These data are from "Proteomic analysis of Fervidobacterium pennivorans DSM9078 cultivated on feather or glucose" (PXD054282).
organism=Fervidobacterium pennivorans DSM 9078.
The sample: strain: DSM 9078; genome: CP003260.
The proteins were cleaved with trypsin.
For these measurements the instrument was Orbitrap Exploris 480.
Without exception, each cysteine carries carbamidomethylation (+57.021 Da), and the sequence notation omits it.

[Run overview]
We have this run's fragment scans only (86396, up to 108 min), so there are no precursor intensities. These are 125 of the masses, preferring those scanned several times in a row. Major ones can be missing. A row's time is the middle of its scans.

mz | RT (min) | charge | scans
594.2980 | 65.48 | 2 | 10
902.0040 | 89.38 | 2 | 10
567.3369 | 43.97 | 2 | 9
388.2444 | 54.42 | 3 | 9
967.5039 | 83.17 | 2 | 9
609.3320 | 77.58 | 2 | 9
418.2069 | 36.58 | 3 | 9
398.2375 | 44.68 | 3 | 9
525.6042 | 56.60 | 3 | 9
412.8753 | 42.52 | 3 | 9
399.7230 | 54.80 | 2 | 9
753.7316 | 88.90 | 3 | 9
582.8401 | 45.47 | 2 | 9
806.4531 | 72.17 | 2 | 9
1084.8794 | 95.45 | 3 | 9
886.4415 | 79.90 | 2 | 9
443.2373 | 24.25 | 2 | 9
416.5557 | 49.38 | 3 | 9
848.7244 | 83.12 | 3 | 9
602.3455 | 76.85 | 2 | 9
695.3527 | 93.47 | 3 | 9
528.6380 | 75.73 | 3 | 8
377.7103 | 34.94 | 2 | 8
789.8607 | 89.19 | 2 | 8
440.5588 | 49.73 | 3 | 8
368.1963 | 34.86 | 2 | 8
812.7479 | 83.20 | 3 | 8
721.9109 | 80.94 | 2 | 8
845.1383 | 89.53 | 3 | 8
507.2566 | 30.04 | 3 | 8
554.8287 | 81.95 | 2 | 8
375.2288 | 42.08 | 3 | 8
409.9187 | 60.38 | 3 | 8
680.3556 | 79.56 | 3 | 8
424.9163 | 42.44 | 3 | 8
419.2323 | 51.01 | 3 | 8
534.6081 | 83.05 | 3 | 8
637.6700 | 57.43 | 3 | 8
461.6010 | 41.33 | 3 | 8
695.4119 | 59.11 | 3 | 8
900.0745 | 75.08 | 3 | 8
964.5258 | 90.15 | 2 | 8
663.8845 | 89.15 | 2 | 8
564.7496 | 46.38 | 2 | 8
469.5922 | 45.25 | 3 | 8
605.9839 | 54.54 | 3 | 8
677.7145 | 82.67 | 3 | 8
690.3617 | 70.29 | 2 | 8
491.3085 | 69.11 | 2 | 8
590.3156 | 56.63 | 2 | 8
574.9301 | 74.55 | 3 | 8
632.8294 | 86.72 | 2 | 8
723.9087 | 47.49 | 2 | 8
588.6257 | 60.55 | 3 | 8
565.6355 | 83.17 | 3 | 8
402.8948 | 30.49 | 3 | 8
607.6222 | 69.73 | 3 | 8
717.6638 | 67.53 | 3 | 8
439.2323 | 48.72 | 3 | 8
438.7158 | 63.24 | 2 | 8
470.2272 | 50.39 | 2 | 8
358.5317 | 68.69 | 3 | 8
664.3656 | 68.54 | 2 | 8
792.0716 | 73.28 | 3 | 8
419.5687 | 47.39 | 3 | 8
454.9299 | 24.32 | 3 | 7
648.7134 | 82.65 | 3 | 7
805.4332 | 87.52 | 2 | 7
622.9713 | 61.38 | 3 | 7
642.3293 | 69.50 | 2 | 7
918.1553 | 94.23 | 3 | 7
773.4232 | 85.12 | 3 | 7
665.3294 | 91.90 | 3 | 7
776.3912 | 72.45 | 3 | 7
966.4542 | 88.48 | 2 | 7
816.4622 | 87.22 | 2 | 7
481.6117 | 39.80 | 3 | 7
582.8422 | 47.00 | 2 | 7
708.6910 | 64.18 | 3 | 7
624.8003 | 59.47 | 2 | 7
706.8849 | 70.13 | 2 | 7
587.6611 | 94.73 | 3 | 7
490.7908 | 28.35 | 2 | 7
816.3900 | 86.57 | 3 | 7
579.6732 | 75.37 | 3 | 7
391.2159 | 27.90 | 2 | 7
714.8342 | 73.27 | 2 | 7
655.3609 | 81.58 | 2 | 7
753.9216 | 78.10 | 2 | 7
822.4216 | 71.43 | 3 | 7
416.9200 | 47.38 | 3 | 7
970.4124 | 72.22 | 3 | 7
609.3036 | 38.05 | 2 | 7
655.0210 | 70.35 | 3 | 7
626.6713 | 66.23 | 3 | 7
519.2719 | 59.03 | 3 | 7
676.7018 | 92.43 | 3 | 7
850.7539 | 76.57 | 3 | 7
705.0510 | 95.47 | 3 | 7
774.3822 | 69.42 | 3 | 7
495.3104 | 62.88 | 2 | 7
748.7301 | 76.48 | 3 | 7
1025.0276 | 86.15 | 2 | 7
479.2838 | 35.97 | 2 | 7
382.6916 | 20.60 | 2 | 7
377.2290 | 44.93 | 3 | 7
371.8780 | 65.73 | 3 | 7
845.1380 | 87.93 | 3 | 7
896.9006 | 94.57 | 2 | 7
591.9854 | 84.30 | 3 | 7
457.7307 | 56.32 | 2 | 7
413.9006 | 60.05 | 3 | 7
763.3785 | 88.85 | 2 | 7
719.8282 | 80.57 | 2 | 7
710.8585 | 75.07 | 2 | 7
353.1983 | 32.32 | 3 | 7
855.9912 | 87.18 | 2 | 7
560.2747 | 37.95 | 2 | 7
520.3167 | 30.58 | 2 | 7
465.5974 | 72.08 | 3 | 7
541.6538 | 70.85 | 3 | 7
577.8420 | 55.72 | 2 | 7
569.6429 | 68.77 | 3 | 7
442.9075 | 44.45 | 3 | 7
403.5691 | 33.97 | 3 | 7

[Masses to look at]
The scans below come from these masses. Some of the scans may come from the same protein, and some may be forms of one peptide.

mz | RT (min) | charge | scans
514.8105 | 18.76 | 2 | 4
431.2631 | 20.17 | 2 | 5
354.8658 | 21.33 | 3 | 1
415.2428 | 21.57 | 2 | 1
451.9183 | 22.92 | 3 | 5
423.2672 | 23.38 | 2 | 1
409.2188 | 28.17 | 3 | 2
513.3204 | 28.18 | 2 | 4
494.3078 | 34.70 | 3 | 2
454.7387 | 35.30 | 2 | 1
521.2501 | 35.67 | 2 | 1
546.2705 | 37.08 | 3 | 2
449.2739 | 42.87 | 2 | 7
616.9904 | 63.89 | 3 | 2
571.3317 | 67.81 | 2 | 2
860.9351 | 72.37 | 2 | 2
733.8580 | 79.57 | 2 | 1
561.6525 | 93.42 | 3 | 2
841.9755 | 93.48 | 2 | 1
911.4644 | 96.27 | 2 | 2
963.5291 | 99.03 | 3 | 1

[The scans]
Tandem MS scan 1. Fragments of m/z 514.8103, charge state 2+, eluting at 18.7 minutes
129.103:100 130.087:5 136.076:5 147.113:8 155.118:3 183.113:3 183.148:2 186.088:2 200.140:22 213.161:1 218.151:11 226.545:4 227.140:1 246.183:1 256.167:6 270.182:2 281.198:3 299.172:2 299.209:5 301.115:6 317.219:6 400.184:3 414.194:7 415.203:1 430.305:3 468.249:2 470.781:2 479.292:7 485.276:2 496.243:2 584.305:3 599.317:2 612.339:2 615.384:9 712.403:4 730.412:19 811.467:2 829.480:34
Sequence: AKVDGQLVAK
Probability correct: 0.99
From: 3-hydroxyacyl-[acyl-carrier-protein] dehydratase (Ferpe_0890, H9UBV9)
Annotated peaks: 129.103 [y1-H2O], 130.087 [y1-NH3], 147.113 [y1], 183.113 [b2-NH3], 186.088 [int(GQ)], 200.140 [b2], 213.161 [int(LV)], 218.151 [y2], 281.198 [b3-H2O], 299.172 [int(GQL)], 299.209 [b3], 301.115 [int(DGQ)], 317.219 [y3], 400.184 [int(VDGQ)], 430.305 [y4], 470.781 [y9-NH3^2+], 479.292 [y9^2+], 599.317 [b6], 615.384 [y6], 712.403 [b7], 730.412 [y7], 811.467 [b8], 829.480 [y8]

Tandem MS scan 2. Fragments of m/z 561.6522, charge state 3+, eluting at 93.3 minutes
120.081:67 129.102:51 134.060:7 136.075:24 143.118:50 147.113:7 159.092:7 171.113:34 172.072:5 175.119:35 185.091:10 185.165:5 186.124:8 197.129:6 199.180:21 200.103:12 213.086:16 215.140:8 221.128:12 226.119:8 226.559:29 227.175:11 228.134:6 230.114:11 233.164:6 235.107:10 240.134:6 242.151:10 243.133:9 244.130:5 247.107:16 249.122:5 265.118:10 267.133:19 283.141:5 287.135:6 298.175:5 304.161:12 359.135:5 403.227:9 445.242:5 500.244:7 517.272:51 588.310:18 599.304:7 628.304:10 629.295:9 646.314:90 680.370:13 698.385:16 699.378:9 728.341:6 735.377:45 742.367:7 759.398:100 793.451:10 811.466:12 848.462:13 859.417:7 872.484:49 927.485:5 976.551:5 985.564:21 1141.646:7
Sequence: GLAQTAGVLLLENVER
Probability correct: 0.99
From: 3-hydroxyacyl-[acyl-carrier-protein] dehydratase (Ferpe_0890, H9UBV9)
Annotated peaks: 143.118 [a2], 171.113 [b2], 175.119 [y1], 199.180 [int(LL-CO)], 200.103 [int(AQ)], 215.140 [int(LE-CO)], 227.175 [int(LL)], 228.134 [int(AGV)], 230.114 [int(QT)], 242.151 [b3], 243.133 [int(LE)], 287.135 [y2-NH3], 304.161 [y2], 403.227 [y3], 500.244 [y4-NH3], 517.272 [y4], 628.304 [y5-H2O], 646.314 [y5], 680.370 [b8-H2O], 698.385 [b8], 742.367 [y6-NH3], 759.398 [y6], 793.451 [b9-H2O], 811.466 [b9], 872.484 [y7], 985.564 [y8], 1141.646 [y10]

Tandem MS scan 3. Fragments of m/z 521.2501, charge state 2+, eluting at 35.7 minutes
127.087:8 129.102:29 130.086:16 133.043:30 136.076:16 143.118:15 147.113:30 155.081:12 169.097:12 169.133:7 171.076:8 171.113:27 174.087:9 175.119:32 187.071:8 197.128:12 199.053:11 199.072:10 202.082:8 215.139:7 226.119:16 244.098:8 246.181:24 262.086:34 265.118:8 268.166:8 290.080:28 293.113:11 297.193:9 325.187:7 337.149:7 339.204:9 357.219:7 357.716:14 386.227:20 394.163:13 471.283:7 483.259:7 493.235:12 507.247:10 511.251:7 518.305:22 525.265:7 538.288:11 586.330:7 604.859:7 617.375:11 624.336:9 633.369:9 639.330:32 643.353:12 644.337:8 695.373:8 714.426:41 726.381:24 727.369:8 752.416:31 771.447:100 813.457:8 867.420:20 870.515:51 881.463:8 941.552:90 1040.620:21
Sequence: CELTYEVK
Probability correct: 0.99
From: 3-hydroxyacyl-[acyl-carrier-protein] dehydratase (Ferpe_0890, H9UBV9)
Annotated peaks: 129.102 [y1-H2O], 130.086 [y1-NH3], 133.043 [a1], 136.076 [imm. Y], 147.113 [y1], 246.181 [y2], 262.086 [a2], 290.080 [b2], 394.163 [int(TYE)], 507.247 [int(ELTY)], 538.288 [y4], 639.330 [y5], 752.416 [y6], 881.463 [y7]

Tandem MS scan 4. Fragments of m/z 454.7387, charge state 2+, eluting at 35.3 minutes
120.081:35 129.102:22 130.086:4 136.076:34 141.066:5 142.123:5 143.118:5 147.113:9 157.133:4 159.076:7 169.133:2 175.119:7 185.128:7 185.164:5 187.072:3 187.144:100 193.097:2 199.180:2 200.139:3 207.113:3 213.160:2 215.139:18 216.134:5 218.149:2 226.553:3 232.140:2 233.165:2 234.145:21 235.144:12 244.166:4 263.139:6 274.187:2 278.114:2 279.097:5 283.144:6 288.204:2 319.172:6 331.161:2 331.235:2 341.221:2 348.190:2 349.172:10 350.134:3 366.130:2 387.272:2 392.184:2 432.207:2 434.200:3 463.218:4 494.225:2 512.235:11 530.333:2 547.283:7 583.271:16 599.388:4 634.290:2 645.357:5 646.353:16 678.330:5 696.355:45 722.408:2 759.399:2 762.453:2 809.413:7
Sequence: GEDYIIAK
Probability correct: 0.60
From: 3-hydroxyacyl-[acyl-carrier-protein] dehydratase (Ferpe_0890, H9UBV9), if the peptide is right
Annotated peaks: 129.102 [y1-H2O], 130.086 [y1-NH3], 136.076 [imm. Y], 147.113 [y1], 159.076 [a2], 187.072 [b2], 200.139 [y2-H2O], 218.149 [y2], 331.235 [y3], 722.408 [y6]

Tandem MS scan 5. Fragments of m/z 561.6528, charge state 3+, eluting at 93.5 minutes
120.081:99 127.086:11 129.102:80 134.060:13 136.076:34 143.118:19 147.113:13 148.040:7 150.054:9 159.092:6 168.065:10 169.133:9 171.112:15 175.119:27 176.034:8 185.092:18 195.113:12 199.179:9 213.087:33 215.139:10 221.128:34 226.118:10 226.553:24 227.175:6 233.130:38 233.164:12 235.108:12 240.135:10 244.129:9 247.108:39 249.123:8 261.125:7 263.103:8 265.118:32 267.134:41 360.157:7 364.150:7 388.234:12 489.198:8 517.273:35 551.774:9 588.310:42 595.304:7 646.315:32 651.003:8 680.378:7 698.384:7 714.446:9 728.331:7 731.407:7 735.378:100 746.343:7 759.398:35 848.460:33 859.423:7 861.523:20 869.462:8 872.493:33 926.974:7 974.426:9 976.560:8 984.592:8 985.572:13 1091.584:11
The same precursor as scan 2 and at about the same time. Shared peaks include scan 2's b2, b8, y1, y4, y5, y6 and y8.
Sequence: GLAQTAGVLLLENVER
Probability correct: 0.90
From: 3-hydroxyacyl-[acyl-carrier-protein] dehydratase (Ferpe_0890, H9UBV9)
Annotated peaks: 143.118 [a2], 171.112 [b2], 175.119 [y1], 517.273 [y4], 646.315 [y5], 680.378 [b8-H2O], 698.384 [b8], 759.398 [y6], 985.572 [y8]

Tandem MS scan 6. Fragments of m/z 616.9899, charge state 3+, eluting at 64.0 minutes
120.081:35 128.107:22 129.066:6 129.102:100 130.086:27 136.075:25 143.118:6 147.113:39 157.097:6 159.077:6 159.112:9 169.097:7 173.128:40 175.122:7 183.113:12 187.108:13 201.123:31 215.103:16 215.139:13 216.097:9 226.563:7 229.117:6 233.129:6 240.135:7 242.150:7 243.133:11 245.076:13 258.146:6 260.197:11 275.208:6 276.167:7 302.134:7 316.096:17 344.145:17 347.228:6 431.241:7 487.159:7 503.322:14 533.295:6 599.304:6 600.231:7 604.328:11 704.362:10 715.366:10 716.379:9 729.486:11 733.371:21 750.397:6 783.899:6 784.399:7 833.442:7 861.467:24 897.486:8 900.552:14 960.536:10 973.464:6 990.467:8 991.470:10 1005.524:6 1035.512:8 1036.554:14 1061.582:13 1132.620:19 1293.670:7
Sequence: VDEVIEQGEDYIIAKK
Probability correct: 0.90
From: 3-hydroxyacyl-[acyl-carrier-protein] dehydratase (Ferpe_0890, H9UBV9)
Annotated peaks: 129.102 [y1-H2O], 130.086 [y1-NH3], 136.075 [imm. Y], 147.113 [y1], 187.108 [a2], 215.103 [b2], 275.208 [y2], 344.145 [b3], 1293.670 [y11]

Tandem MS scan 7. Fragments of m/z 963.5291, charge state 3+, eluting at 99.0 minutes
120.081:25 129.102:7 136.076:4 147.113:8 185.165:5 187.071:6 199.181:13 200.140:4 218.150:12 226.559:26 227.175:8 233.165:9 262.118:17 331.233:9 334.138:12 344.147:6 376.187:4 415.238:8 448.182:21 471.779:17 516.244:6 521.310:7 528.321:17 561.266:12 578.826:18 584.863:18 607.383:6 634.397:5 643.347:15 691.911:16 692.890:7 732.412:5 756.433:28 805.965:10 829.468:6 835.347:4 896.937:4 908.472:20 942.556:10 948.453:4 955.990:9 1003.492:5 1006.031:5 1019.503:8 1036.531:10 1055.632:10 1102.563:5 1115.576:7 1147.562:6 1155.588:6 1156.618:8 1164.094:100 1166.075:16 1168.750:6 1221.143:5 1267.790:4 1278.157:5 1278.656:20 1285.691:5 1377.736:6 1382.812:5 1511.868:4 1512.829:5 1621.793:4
Sequence: ILPHRDPILLVDEVIEQGEDYIIAK
Probability correct: 0.99
From: 3-hydroxyacyl-[acyl-carrier-protein] dehydratase (Ferpe_0890, H9UBV9)
Annotated peaks: 129.102 [y1-H2O], 136.076 [imm. Y], 147.113 [y1], 187.071 [int(GE)], 199.181 [a2], 200.140 [y2-H2O], 218.150 [y2], 227.175 [b2], 331.233 [y3], 344.147 [int(VDE)], 415.238 [b7^2+], 471.779 [b8^2+], 528.321 [b9^2+], 584.863 [b10^2+], 607.383 [y5], 634.397 [b11^2+], 691.911 [b12^2+], 732.412 [b6], 756.433 [b13^2+], 805.965 [b14^2+], 829.468 [b7], 908.472 [y8], 942.556 [b8], 1019.503 [y9-NH3], 1036.531 [y9], 1055.632 [b9], 1147.562 [y10-H2O], 1267.790 [b11], 1278.656 [y11], 1377.736 [y12], 1382.812 [b12], 1511.868 [b13], 1621.793 [y14]

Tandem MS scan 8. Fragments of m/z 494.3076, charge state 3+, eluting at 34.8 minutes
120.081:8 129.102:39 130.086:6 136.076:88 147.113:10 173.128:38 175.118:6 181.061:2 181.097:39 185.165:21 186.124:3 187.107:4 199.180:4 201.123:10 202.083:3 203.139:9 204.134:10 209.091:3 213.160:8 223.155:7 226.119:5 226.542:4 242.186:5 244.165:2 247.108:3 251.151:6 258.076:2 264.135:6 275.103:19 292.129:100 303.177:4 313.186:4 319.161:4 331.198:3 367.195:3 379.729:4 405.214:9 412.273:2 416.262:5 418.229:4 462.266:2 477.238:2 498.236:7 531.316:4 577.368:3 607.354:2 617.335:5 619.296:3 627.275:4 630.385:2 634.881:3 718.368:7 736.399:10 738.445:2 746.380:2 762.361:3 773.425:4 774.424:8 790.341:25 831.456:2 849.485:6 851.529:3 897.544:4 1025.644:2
Sequence: VLDKKGPIVIVDGK
Probability correct: 0.90
From: 3-hydroxyacyl-[acyl-carrier-protein] dehydratase (Ferpe_0890, H9UBV9)
Annotated peaks: 129.102 [y1-H2O], 130.086 [y1-NH3], 147.113 [y1], 185.165 [a2], 186.124 [y2-H2O], 187.107 [y2-NH3], 204.134 [y2], 213.160 [b2], 319.161 [y3], 418.229 [y4], 531.316 [y5], 577.368 [y11^2+], 630.385 [y6], 634.881 [y12^2+], 738.445 [b7], 851.529 [b8], 897.544 [y9], 1025.644 [y10]

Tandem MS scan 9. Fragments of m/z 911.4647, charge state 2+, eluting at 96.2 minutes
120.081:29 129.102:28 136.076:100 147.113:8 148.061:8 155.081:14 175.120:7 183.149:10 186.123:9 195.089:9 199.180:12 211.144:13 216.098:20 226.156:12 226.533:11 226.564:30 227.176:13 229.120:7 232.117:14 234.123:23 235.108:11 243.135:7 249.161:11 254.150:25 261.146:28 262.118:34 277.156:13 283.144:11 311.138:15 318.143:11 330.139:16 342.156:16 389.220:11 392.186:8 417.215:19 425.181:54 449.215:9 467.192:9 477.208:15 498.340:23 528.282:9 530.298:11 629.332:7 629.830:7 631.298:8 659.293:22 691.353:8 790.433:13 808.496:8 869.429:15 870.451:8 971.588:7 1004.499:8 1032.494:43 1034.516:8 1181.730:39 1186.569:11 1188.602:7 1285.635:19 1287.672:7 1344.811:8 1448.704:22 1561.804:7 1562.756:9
Sequence: GHFPGYPIYPGVYIIE
Probability correct: 0.99
From: 3-hydroxyacyl-[acyl-carrier-protein] dehydratase (Ferpe_0890, H9UBV9)
Annotated peaks: 120.081 [imm. F], 136.076 [imm. Y], 148.061 [y1], 195.089 [b2], 243.135 [y2-H2O], 254.150 [int(PGV)], 261.146 [y2], 318.143 [int(PGY)], 342.156 [b3], 417.215 [int(YPGV)], 528.282 [int(PGYPI)], 530.298 [int(PGVYI)], 631.298 [a6], 659.293 [b6], 790.433 [y7], 869.429 [b8], 1004.499 [a9], 1032.494 [b9], 1186.569 [b11], 1285.635 [b12], 1448.704 [b13], 1561.804 [b14]

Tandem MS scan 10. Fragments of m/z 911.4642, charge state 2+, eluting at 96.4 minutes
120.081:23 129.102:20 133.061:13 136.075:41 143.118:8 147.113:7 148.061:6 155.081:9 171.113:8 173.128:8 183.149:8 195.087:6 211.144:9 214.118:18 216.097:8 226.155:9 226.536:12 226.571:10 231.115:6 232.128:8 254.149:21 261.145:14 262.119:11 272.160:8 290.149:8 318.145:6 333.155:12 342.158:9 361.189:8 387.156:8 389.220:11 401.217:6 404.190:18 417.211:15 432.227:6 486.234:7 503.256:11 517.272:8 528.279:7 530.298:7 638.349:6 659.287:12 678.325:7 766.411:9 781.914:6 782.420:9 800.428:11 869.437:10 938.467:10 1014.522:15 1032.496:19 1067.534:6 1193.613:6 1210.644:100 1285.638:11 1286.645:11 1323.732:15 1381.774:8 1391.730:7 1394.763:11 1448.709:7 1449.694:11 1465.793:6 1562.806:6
The same precursor as scan 9 and at about the same time. The peaks in common include that scan's b3, b6, b8, b9, b12, b13, y1 and y2.
Sequence: GHFPGYPIYPGVYIIE
Probability correct: 0.99
From: 3-hydroxyacyl-[acyl-carrier-protein] dehydratase (Ferpe_0890, H9UBV9)
Annotated peaks: 120.081 [imm. F], 136.075 [imm. Y], 148.061 [y1], 195.087 [b2], 254.149 [int(PGV)], 261.145 [y2], 318.145 [int(PGY)], 342.158 [b3], 417.211 [int(YPGV)], 528.279 [int(PGYPI)], 530.298 [int(PGVYI)], 659.287 [b6], 869.437 [b8], 1032.496 [b9], 1285.638 [b12], 1286.645 [b12 M+1], 1448.709 [b13]

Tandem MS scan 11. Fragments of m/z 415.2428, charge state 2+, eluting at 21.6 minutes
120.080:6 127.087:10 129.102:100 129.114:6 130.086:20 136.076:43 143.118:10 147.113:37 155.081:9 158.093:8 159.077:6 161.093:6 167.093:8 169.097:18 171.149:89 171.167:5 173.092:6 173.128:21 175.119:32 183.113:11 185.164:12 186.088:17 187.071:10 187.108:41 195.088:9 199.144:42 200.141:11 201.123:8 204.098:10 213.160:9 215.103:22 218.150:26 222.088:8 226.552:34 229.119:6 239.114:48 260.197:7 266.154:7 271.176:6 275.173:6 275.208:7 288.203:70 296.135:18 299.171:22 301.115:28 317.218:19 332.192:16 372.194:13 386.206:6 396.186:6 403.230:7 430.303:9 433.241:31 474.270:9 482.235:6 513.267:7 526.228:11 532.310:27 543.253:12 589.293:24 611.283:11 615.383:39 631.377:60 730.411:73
Compared with scan 1, this peptide measures about 199.13 Da lighter. The peaks in common include that scan's y1, y2, y3, y4, y6 and y7. Moved by the same mass: that scan's b7 to 513.267 (b5 here).
Sequence: VDGQLVAK
Probability correct: 0.99
From: 3-hydroxyacyl-[acyl-carrier-protein] dehydratase (Ferpe_0890, H9UBV9)
Annotated peaks: 129.102 [y1-H2O], 130.086 [y1-NH3], 147.113 [y1], 187.108 [a2], 200.141 [y2-H2O], 201.123 [y2-NH3], 215.103 [b2], 218.150 [y2], 299.171 [int(GQL)], 301.115 [int(DGQ)], 317.218 [y3], 430.303 [y4], 513.267 [b5], 615.383 [y6], 730.411 [y7]
Another precursor seems to contribute: VVVVTGGAK (2+, m/z 415.26): 199.144 [b2], 275.173 [y3], 332.192 [y4], 433.241 [y5], 532.310 [y6], 631.377 [y7]

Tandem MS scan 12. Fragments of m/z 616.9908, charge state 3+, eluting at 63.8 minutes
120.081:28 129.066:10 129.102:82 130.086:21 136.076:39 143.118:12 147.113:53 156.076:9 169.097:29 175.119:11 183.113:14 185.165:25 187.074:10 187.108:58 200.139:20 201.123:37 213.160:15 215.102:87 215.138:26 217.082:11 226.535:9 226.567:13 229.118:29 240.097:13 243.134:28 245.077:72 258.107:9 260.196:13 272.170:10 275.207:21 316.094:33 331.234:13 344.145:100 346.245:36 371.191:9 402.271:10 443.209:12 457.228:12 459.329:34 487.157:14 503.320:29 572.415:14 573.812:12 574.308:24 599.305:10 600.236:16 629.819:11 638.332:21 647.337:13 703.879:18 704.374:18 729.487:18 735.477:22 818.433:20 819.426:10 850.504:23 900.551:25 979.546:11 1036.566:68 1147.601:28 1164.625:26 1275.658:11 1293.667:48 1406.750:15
Same precursor as scan 6 and at about the same time. The peaks in common include that scan's b2, b3, y1, y2 and y11.
Sequence: VDEVIEQGEDYIIAKK
Probability correct: 0.99
From: 3-hydroxyacyl-[acyl-carrier-protein] dehydratase (Ferpe_0890, H9UBV9)
Annotated peaks: 129.102 [y1-H2O], 130.086 [y1-NH3], 136.076 [imm. Y], 147.113 [y1], 185.165 [int(VI-CO)], 187.108 [a2], 200.139 [int(AK)], 201.123 [int(EV-CO)], 213.160 [int(VI)], 215.102 [b2], 215.138 [int(IE-CO)], 217.082 [int(DE-CO)], 229.118 [int(EV)], 240.097 [int(EQ-H2O)], 243.134 [int(IE)], 245.077 [int(DE)], 258.107 [int(EQ)], 275.207 [y2], 344.145 [b3], 346.245 [y3], 371.191 [int(IEQ)], 443.209 [b4], 457.228 [int(DEVI)], 459.329 [y4], 572.415 [y5], 573.812 [y10-H2O^2+], 574.308 [y10-NH3^2+], 638.332 [y11-H2O^2+], 647.337 [y11^2+], 703.879 [y12^2+], 735.477 [y6], 850.504 [y7], 979.546 [y8], 1036.566 [y9], 1147.601 [y10-NH3], 1164.625 [y10], 1275.658 [y11-H2O], 1293.667 [y11], 1406.750 [y12]

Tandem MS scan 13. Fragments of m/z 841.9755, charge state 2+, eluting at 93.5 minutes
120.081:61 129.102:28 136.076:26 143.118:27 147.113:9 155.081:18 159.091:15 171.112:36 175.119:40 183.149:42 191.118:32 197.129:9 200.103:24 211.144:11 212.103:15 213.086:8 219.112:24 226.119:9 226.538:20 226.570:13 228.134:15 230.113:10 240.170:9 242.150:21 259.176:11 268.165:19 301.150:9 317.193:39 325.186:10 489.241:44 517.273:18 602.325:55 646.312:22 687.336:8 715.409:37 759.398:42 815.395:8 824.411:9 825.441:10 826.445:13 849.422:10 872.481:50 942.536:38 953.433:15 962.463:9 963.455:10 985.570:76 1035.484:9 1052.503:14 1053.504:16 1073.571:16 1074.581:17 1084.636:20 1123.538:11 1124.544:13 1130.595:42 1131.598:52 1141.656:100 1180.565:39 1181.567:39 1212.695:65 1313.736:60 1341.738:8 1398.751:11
Same neutral mass as scan 5, in a different charge state and at about the same time. The peaks in common include that scan's b2, y1, y4, y5, y6 and y8.
Sequence: GLAQTAGVLLLENVER
Probability correct: 0.99
From: 3-hydroxyacyl-[acyl-carrier-protein] dehydratase (Ferpe_0890, H9UBV9)
Annotated peaks: 143.118 [a2], 171.112 [b2], 175.119 [y1], 212.103 [int(TAG-H2O)], 228.134 [int(AGV)], 230.113 [int(TAG)], 242.150 [b3], 301.150 [int(AQT)], 517.273 [y4], 646.312 [y5], 759.398 [y6], 872.481 [y7], 985.570 [y8], 1084.636 [y9], 1141.656 [y10], 1212.695 [y11], 1313.736 [y12]

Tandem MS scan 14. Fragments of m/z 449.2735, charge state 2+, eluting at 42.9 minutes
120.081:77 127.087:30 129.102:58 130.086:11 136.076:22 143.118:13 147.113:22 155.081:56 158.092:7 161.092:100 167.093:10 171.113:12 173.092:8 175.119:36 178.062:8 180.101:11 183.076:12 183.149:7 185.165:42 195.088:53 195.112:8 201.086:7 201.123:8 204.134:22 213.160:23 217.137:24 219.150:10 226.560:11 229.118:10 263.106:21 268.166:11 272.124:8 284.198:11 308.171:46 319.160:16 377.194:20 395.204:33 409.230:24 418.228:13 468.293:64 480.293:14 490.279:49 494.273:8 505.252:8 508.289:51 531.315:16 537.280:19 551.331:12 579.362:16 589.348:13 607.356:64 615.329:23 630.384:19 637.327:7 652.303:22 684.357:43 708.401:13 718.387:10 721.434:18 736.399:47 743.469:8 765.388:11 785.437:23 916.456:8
Compared with scan 8, this peptide measures about 583.37 Da lighter. Shared peaks include scan 8's y1, y2, y3, y4, y5 and y6. Shifted by that mass: scan 8's b7 to 155.081 (b2 here), b8 to 268.166 (b3 here).
Sequence: GPIVIVDGK
Probability correct: 0.90
From: 3-hydroxyacyl-[acyl-carrier-protein] dehydratase (Ferpe_0890, H9UBV9)
Annotated peaks: 127.087 [a2], 129.102 [y1-H2O], 130.086 [y1-NH3], 147.113 [y1], 155.081 [b2], 204.134 [y2], 268.166 [b3], 319.160 [y3], 418.228 [y4], 531.315 [y5], 630.384 [y6], 743.469 [y7]
Another precursor seems to contribute: LGIM(+15.99)PPVR (2+, m/z 449.76): 171.113 [b2], 175.119 [y1], 284.198 [b3], 468.293 [y4], 615.329 [y5], 785.437 [y7]

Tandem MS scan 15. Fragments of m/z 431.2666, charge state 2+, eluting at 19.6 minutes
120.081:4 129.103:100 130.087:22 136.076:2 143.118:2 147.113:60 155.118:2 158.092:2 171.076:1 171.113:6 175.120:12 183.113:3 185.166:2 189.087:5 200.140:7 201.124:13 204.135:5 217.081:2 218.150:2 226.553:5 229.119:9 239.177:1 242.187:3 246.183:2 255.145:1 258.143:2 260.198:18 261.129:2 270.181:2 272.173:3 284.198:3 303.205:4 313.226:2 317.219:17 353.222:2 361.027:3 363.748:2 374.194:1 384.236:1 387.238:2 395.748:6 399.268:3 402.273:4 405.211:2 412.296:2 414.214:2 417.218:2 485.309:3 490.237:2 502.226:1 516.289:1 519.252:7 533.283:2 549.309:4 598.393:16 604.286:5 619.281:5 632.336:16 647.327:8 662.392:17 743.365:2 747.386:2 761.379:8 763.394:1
Sequence: AKLM(+15.99)VGVK
Probability correct: 0.99
From: 3-hydroxyacyl-[acyl-carrier-protein] dehydratase (Ferpe_0890, H9UBV9)
Annotated peaks: 129.103 [y1-H2O], 130.087 [y1-NH3], 147.113 [y1], 183.113 [b2-NH3], 200.140 [b2], 246.183 [y2], 303.205 [y3], 313.226 [b3], 363.748 [y7-CH4SO^2+], 387.238 [y7-NH3^2+], 395.748 [y7^2+], 399.268 [parent-CH4SO^2+], 402.273 [y4], 417.218 [int(LM(+15.99)VG)], 485.309 [y5-CH4SO], 549.309 [y5], 598.393 [y6-CH4SO], 662.392 [y6]

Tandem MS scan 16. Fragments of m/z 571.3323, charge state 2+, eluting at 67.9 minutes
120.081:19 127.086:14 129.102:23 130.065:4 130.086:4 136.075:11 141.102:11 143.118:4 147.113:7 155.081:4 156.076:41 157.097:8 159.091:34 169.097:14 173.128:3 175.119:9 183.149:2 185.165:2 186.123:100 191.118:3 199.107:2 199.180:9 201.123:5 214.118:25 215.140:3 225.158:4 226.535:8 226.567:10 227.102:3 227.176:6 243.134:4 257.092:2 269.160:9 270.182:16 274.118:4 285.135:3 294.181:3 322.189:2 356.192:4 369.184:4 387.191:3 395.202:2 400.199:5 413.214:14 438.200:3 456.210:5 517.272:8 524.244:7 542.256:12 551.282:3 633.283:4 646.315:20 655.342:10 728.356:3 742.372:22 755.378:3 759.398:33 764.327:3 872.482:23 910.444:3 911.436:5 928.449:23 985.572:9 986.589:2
Relative to scan 2, the neutral mass is about 541.28 Da lighter. The peaks in common include that scan's y1, y4, y5, y6, y7 and y8. Moved by the same mass: that scan's b8 to 157.097 (b2 here), b9 to 270.182 (b3 here).
Sequence: GVLLLENVER
Probability correct: 0.99
From: 3-hydroxyacyl-[acyl-carrier-protein] dehydratase (Ferpe_0890, H9UBV9)
Annotated peaks: 129.102 [a2], 157.097 [b2], 175.119 [y1], 270.182 [b3], 517.272 [y4], 646.315 [y5], 742.372 [y6-NH3], 759.398 [y6], 872.482 [y7], 985.572 [y8]

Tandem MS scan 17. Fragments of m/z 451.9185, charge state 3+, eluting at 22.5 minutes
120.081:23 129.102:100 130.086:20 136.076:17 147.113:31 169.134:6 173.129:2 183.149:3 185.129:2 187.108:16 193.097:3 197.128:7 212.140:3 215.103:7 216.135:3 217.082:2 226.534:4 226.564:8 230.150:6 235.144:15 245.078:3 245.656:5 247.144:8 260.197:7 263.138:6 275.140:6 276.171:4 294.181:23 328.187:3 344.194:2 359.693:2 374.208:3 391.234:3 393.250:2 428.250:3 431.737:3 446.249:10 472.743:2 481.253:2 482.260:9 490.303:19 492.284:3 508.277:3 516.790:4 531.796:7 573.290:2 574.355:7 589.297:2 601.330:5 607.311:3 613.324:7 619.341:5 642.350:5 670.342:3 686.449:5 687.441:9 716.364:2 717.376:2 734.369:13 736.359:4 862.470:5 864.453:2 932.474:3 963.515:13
Sequence: KYVTKDEPVFK
Probability correct: 0.99
From: 3-hydroxyacyl-[acyl-carrier-protein] dehydratase (Ferpe_0890, H9UBV9)
Annotated peaks: 120.081 [imm. F], 129.102 [y1-H2O], 130.086 [y1-NH3], 136.076 [imm. Y], 147.113 [y1], 197.128 [y3^2+], 212.140 [int(TK-H2O)], 217.082 [int(DE-CO)], 230.150 [int(TK)], 235.144 [int(YV-CO)], 245.078 [int(DE)], 245.656 [y4^2+], 247.144 [int(VF)], 263.138 [int(YV)], 275.140 [b2-NH3], 276.171 [y2-H2O], 294.181 [y2], 359.693 [b6-NH3^2+], 374.208 [b3-NH3], 391.234 [b3], 393.250 [y3], 431.737 [y7^2+], 472.743 [b8-NH3^2+], 481.253 [b8^2+], 482.260 [y8^2+], 490.303 [y4], 492.284 [b4], 531.796 [y9^2+], 601.330 [y5-H2O], 613.324 [y10^2+], 619.341 [y5], 716.364 [y6-H2O], 734.369 [y6], 862.470 [y7], 864.453 [b7], 963.515 [y8]

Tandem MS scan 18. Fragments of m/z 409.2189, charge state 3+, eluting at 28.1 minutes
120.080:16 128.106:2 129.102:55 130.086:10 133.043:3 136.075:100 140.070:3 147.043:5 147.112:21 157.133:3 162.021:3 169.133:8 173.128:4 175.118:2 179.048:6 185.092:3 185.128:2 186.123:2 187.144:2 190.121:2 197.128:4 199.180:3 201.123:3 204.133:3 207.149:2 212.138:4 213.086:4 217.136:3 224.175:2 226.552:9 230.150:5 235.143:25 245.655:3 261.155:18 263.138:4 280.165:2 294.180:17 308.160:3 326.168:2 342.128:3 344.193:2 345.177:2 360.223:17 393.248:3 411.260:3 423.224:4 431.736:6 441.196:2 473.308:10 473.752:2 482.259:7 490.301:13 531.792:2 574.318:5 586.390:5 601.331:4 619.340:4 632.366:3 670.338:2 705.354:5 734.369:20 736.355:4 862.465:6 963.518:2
Relative to scan 17, this peptide measures about 128.10 Da lighter. Recurring here: scan 17's y4^2+, y5, y6, y7, y7^2+, y8, y8^2+ and y9^2+. Shifted by that mass: scan 17's b3 to 263.138 (b2 here), b7 to 736.355 (b6 here).
Sequence: YVTKDEPVFK
Probability correct: 0.99
From: 3-hydroxyacyl-[acyl-carrier-protein] dehydratase (Ferpe_0890, H9UBV9)
Annotated peaks: 120.080 [imm. F], 129.102 [y1-H2O], 130.086 [y1-NH3], 136.075 [imm. Y], 147.112 [y1], 173.128 [int(VT-CO)], 197.128 [y3^2+], 201.123 [int(VT)], 212.138 [int(TK-H2O)], 230.150 [int(TK)], 235.143 [a2], 245.655 [y4^2+], 263.138 [b2], 294.180 [y2], 308.160 [int(EPV-H2O)], 326.168 [int(EPV)], 342.128 [int(DEP)], 344.193 [int(PVF)], 345.177 [int(TKD)], 393.248 [y3], 423.224 [y7-NH3^2+], 431.736 [y7^2+], 441.196 [int(DEPV)], 482.259 [y8^2+], 490.301 [y4], 531.792 [y9^2+], 601.331 [y5-H2O], 619.340 [y5], 734.369 [y6], 736.355 [b6], 862.465 [y7], 963.518 [y8]

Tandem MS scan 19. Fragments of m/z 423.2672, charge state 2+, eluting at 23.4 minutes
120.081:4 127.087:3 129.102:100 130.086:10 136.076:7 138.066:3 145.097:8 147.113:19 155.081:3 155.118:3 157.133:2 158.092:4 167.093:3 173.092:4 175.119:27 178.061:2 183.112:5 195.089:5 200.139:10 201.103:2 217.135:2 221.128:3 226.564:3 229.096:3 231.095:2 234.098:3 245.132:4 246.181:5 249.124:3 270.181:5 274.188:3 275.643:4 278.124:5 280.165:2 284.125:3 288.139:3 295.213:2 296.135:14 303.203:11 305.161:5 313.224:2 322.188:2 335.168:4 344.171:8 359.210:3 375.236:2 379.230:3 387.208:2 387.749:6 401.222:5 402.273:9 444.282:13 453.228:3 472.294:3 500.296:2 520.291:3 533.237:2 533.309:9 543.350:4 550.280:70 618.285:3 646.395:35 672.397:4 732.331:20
Relative to scan 15, this peptide measures about 16.00 Da lighter. Shared peaks include scan 15's b2, b3, y1, y2, y3 and y4. Shifted by that mass, divided by the ion's charge: scan 15's y5 to 533.309, y6 to 646.395, y7^2+ to 387.749.
Sequence: AKLMVGVK
Probability correct: 0.99
From: 3-hydroxyacyl-[acyl-carrier-protein] dehydratase (Ferpe_0890, H9UBV9)
Annotated peaks: 129.102 [y1-H2O], 130.086 [y1-NH3], 147.113 [y1], 183.112 [b2-NH3], 200.139 [b2], 246.181 [y2], 288.139 [int(MVG)], 295.213 [b3-H2O], 303.203 [y3], 313.224 [b3], 387.208 [int(MVGV)], 387.749 [y7^2+], 401.222 [int(LMVG)], 402.273 [y4], 472.294 [int(KLMV)], 533.309 [y5], 646.395 [y6]

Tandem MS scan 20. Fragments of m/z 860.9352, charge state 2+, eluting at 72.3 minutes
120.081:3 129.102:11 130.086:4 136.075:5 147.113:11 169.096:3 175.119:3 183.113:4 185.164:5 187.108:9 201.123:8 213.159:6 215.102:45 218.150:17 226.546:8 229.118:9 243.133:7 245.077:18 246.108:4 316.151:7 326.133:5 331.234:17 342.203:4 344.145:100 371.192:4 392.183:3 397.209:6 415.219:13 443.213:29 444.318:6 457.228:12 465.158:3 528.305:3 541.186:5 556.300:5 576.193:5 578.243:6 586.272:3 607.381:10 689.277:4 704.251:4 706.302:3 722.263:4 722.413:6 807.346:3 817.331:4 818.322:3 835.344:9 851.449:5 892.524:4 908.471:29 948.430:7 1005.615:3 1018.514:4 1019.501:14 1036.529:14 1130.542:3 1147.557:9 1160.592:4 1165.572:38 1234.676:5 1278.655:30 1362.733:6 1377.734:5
Relative to scan 6, the neutral mass is about 128.09 Da lighter. Shared peaks include scan 6's b2, b3 and y1. Shifted by that mass: scan 6's y11 to 1165.572 (y10 here).
Sequence: VDEVIEQGEDYIIAK
Probability correct: 0.99
From: 3-hydroxyacyl-[acyl-carrier-protein] dehydratase (Ferpe_0890, H9UBV9)
Annotated peaks: 129.102 [y1-H2O], 130.086 [y1-NH3], 136.075 [imm. Y], 147.113 [y1], 185.164 [int(VI-CO)], 187.108 [a2], 201.123 [y2-NH3], 213.159 [int(VI)], 215.102 [b2], 218.150 [y2], 229.118 [int(EV)], 243.133 [int(IE)], 245.077 [int(DE)], 316.151 [a3], 326.133 [b3-H2O], 331.234 [y3], 342.203 [int(EVI)], 344.145 [b3], 371.192 [int(IEQ)], 392.183 [int(DYI)], 415.219 [a4], 443.213 [b4], 444.318 [y4], 457.228 [int(DEVI)], 465.158 [int(GEDY)], 528.305 [a5], 556.300 [b5], 607.381 [y5], 722.413 [y6], 851.449 [y7], 908.471 [y8], 1018.514 [y9-H2O], 1019.501 [y9-NH3], 1036.529 [y9], 1147.557 [y10-H2O], 1165.572 [y10], 1278.655 [y11], 1377.734 [y12]

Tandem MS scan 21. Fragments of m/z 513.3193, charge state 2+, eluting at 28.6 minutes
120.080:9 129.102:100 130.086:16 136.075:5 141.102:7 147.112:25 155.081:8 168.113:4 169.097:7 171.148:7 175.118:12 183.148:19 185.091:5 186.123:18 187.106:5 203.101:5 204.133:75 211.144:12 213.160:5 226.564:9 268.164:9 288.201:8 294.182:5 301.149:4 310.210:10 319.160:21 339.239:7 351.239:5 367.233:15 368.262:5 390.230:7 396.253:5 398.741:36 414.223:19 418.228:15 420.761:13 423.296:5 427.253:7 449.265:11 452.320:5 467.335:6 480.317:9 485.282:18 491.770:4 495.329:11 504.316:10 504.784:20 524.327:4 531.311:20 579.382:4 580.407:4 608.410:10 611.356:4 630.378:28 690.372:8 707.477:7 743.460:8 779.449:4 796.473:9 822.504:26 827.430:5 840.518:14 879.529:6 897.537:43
Relative to scan 14, the neutral mass is about 128.09 Da heavier. Recurring here: that scan's y1, y2, y3, y4, y5, y6 and y7.
Sequence: KGPIVIVDGK
Probability correct: 0.99
From: 3-hydroxyacyl-[acyl-carrier-protein] dehydratase (Ferpe_0890, H9UBV9)
Annotated peaks: 129.102 [y1-H2O], 130.086 [y1-NH3], 147.112 [y1], 155.081 [int(GP)], 168.113 [b2-H2O], 169.097 [b2-NH3], 183.148 [int(PI-CO)], 186.123 [b2], 187.106 [y2-NH3], 204.133 [y2], 211.144 [int(PI)], 213.160 [int(IV)], 268.164 [int(GPI)], 301.149 [y3-H2O], 310.210 [int(PIV)], 319.160 [y3], 367.233 [int(GPIV)], 418.228 [y4], 420.761 [y8^2+], 423.296 [int(PIVI)], 427.253 [int(VIVD)], 467.335 [a5], 495.329 [b5], 504.316 [parent-H2O^2+], 531.311 [y5], 608.410 [b6], 630.378 [y6], 707.477 [b7], 743.460 [y7], 822.504 [b8], 840.518 [y8], 879.529 [b9], 897.537 [y9]

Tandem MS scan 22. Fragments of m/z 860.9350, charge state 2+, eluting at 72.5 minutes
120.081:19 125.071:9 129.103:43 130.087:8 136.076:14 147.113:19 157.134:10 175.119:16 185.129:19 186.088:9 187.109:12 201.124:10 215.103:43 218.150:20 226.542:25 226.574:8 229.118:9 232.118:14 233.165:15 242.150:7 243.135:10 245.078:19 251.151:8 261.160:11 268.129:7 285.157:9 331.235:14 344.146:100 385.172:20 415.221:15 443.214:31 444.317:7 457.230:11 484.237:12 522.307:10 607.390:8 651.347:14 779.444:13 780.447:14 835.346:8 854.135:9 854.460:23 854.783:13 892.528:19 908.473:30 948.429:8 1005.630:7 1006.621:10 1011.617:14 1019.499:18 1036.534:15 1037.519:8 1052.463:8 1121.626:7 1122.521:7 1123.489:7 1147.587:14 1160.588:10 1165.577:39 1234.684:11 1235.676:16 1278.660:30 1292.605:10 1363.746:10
Same precursor as scan 20 and at about the same time. Recurring here: scan 20's y1, y2, y3, y4, y8, y9, y10 and y11.
Sequence: VDEVIEQGEDYIIAK
Probability correct: 0.99
From: 3-hydroxyacyl-[acyl-carrier-protein] dehydratase (Ferpe_0890, H9UBV9)
Annotated peaks: 129.103 [y1-H2O], 130.087 [y1-NH3], 136.076 [imm. Y], 147.113 [y1], 157.134 [int(IA-CO)], 185.129 [int(IA)], 186.088 [int(QG)], 187.109 [a2], 201.124 [y2-NH3], 215.103 [b2], 218.150 [y2], 229.118 [int(EV)], 243.135 [int(IE)], 245.078 [int(DE)], 331.235 [y3], 344.146 [b3], 415.221 [a4], 443.214 [b4], 444.317 [y4], 457.230 [int(DEVI)], 908.473 [y8], 1019.499 [y9-NH3], 1036.534 [y9], 1165.577 [y10], 1278.660 [y11]

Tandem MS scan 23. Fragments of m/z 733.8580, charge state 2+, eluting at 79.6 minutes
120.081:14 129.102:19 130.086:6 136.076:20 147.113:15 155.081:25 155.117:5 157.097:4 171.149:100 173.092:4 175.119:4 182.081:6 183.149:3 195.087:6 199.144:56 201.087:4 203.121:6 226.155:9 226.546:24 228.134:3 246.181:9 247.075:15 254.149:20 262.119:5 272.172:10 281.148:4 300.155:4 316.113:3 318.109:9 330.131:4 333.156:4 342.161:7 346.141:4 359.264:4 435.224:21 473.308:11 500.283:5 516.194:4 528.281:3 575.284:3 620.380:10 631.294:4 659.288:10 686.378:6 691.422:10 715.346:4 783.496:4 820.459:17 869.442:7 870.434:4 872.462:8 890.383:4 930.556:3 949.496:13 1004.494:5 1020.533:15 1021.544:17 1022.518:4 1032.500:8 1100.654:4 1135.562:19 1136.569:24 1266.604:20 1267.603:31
Against scan 10, this peptide measures about 355.21 Da lighter. The peaks in common include that scan's b2, b3, b6, b8 and b9.
Sequence: GHFPGYPIYPGVY
Probability correct: 0.99
From: 3-hydroxyacyl-[acyl-carrier-protein] dehydratase (Ferpe_0890, H9UBV9)
Annotated peaks: 120.081 [imm. F], 136.076 [imm. Y], 182.081 [y1], 195.087 [b2], 281.148 [y2], 342.161 [b3], 435.224 [y4], 631.294 [a6], 659.288 [b6], 869.442 [b8], 1004.494 [a9], 1032.500 [b9], 1267.603 [b12-H2O]

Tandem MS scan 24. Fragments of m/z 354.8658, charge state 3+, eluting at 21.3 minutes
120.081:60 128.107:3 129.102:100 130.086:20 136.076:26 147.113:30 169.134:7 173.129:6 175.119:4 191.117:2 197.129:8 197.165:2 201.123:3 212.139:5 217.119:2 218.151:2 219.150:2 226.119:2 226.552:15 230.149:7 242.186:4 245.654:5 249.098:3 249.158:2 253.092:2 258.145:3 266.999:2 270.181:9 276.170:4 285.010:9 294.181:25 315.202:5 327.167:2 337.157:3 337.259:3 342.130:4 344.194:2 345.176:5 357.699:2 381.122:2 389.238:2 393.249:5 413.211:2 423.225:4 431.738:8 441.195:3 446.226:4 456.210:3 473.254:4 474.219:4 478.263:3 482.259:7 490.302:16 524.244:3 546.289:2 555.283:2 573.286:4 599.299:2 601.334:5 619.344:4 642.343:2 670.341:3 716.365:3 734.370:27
Against scan 18, the neutral mass is about 163.06 Da lighter. Shared peaks include scan 18's y3, y3^2+, y4, y4^2+, y5, y6, y7^2+ and y8^2+. Shifted by that mass: scan 18's b6 to 573.286 (b5 here).
Sequence: VTKDEPVFK
Probability correct: 0.99
From: 3-hydroxyacyl-[acyl-carrier-protein] dehydratase (Ferpe_0890, H9UBV9)
Annotated peaks: 120.081 [imm. F], 129.102 [y1-H2O], 130.086 [y1-NH3], 147.113 [y1], 173.129 [a2], 197.129 [y3^2+], 201.123 [b2], 212.139 [int(TK-H2O)], 230.149 [int(TK)], 245.654 [y4^2+], 276.170 [y2-H2O], 294.181 [y2], 327.167 [int(TKD-H2O)], 342.130 [int(DEP)], 344.194 [int(PVF)], 345.176 [int(TKD)], 393.249 [y3], 423.225 [y7-NH3^2+], 431.738 [y7^2+], 441.195 [int(DEPV)], 473.254 [y8-H2O^2+], 474.219 [int(TKDE)], 482.259 [y8^2+], 490.302 [y4], 573.286 [b5], 601.334 [y5-H2O], 619.344 [y5], 642.343 [a6], 670.341 [b6], 716.365 [y6-H2O], 734.370 [y6]

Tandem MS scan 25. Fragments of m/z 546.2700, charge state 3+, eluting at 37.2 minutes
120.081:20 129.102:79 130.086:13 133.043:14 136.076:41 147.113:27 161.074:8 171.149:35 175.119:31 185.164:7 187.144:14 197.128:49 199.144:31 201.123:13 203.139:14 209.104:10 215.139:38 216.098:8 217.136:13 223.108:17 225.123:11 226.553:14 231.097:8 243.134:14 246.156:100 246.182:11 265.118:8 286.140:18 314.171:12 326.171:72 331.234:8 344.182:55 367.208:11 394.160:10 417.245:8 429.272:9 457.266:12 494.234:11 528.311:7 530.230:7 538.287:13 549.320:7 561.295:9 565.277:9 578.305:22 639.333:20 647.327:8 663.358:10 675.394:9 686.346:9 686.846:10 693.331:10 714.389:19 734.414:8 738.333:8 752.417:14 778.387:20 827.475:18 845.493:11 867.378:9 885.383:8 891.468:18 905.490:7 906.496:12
Relative to scan 3, this peptide measures about 595.30 Da heavier. Shared peaks include that scan's y1, y2, y4, y5 and y6. Shifted by that mass: that scan's b2 to 885.383 (b7 here).
Sequence: EVRPNCELTYEVK
Probability correct: 0.90
From: 3-hydroxyacyl-[acyl-carrier-protein] dehydratase (Ferpe_0890, H9UBV9)
Annotated peaks: 129.102 [y1-H2O], 130.086 [y1-NH3], 133.043 [imm. C(cam)], 136.076 [imm. Y], 147.113 [y1], 201.123 [a2], 246.182 [y2], 367.208 [b3-H2O], 538.287 [y4], 578.305 [b5-H2O], 639.333 [y5], 734.414 [y6-H2O], 738.333 [b6-H2O], 752.417 [y6], 867.378 [b7-H2O], 885.383 [b7]

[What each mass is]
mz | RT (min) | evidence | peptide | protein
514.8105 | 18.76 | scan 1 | AKVDGQLVAK | 3-hydroxyacyl-[acyl-carrier-protein] dehydratase (H9UBV9)
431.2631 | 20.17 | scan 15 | AKLM(+15.99)VGVK | 3-hydroxyacyl-[acyl-carrier-protein] dehydratase (H9UBV9)
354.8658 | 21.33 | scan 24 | VTKDEPVFK | 3-hydroxyacyl-[acyl-carrier-protein] dehydratase (H9UBV9)
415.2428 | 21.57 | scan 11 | VDGQLVAK | 3-hydroxyacyl-[acyl-carrier-protein] dehydratase (H9UBV9)
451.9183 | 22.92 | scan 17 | KYVTKDEPVFK | 3-hydroxyacyl-[acyl-carrier-protein] dehydratase (H9UBV9)
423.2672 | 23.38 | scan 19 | AKLMVGVK | 3-hydroxyacyl-[acyl-carrier-protein] dehydratase (H9UBV9)
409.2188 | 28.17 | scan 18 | YVTKDEPVFK | 3-hydroxyacyl-[acyl-carrier-protein] dehydratase (H9UBV9)
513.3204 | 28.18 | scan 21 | KGPIVIVDGK | 3-hydroxyacyl-[acyl-carrier-protein] dehydratase (H9UBV9)
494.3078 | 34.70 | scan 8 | VLDKKGPIVIVDGK | 3-hydroxyacyl-[acyl-carrier-protein] dehydratase (H9UBV9)
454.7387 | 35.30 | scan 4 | GEDYIIAK (uncertain) | 3-hydroxyacyl-[acyl-carrier-protein] dehydratase (H9UBV9), if the peptide is right
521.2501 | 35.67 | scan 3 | CELTYEVK | 3-hydroxyacyl-[acyl-carrier-protein] dehydratase (H9UBV9)
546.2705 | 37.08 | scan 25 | EVRPNCELTYEVK | 3-hydroxyacyl-[acyl-carrier-protein] dehydratase (H9UBV9)
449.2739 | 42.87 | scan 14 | GPIVIVDGK | 3-hydroxyacyl-[acyl-carrier-protein] dehydratase (H9UBV9)
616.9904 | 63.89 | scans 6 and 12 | VDEVIEQGEDYIIAKK | 3-hydroxyacyl-[acyl-carrier-protein] dehydratase (H9UBV9)
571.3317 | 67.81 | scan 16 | GVLLLENVER | 3-hydroxyacyl-[acyl-carrier-protein] dehydratase (H9UBV9)
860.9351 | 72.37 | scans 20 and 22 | VDEVIEQGEDYIIAK | 3-hydroxyacyl-[acyl-carrier-protein] dehydratase (H9UBV9)
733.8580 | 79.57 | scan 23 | GHFPGYPIYPGVY | 3-hydroxyacyl-[acyl-carrier-protein] dehydratase (H9UBV9)
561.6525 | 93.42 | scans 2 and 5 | GLAQTAGVLLLENVER | 3-hydroxyacyl-[acyl-carrier-protein] dehydratase (H9UBV9)
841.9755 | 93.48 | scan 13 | GLAQTAGVLLLENVER | 3-hydroxyacyl-[acyl-carrier-protein] dehydratase (H9UBV9)
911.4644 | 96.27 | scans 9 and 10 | GHFPGYPIYPGVYIIE | 3-hydroxyacyl-[acyl-carrier-protein] dehydratase (H9UBV9)
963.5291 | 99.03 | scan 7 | ILPHRDPILLVDEVIEQGEDYIIAK | 3-hydroxyacyl-[acyl-carrier-protein] dehydratase (H9UBV9)

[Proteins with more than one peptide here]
- Scans 1, 2, 3, 5, 6, 7, 8, 9, 10, 11, 12, 13, 14, 15, 16, 17, 18, 19, 20, 21, 22, 23, 24 and 25: 18 peptides of 3-hydroxyacyl-[acyl-carrier-protein] dehydratase (Ferpe_0890, H9UBV9). These scans cover residues 24-91 and 108-152 of its 174 residues. Scan 4 may belong here too.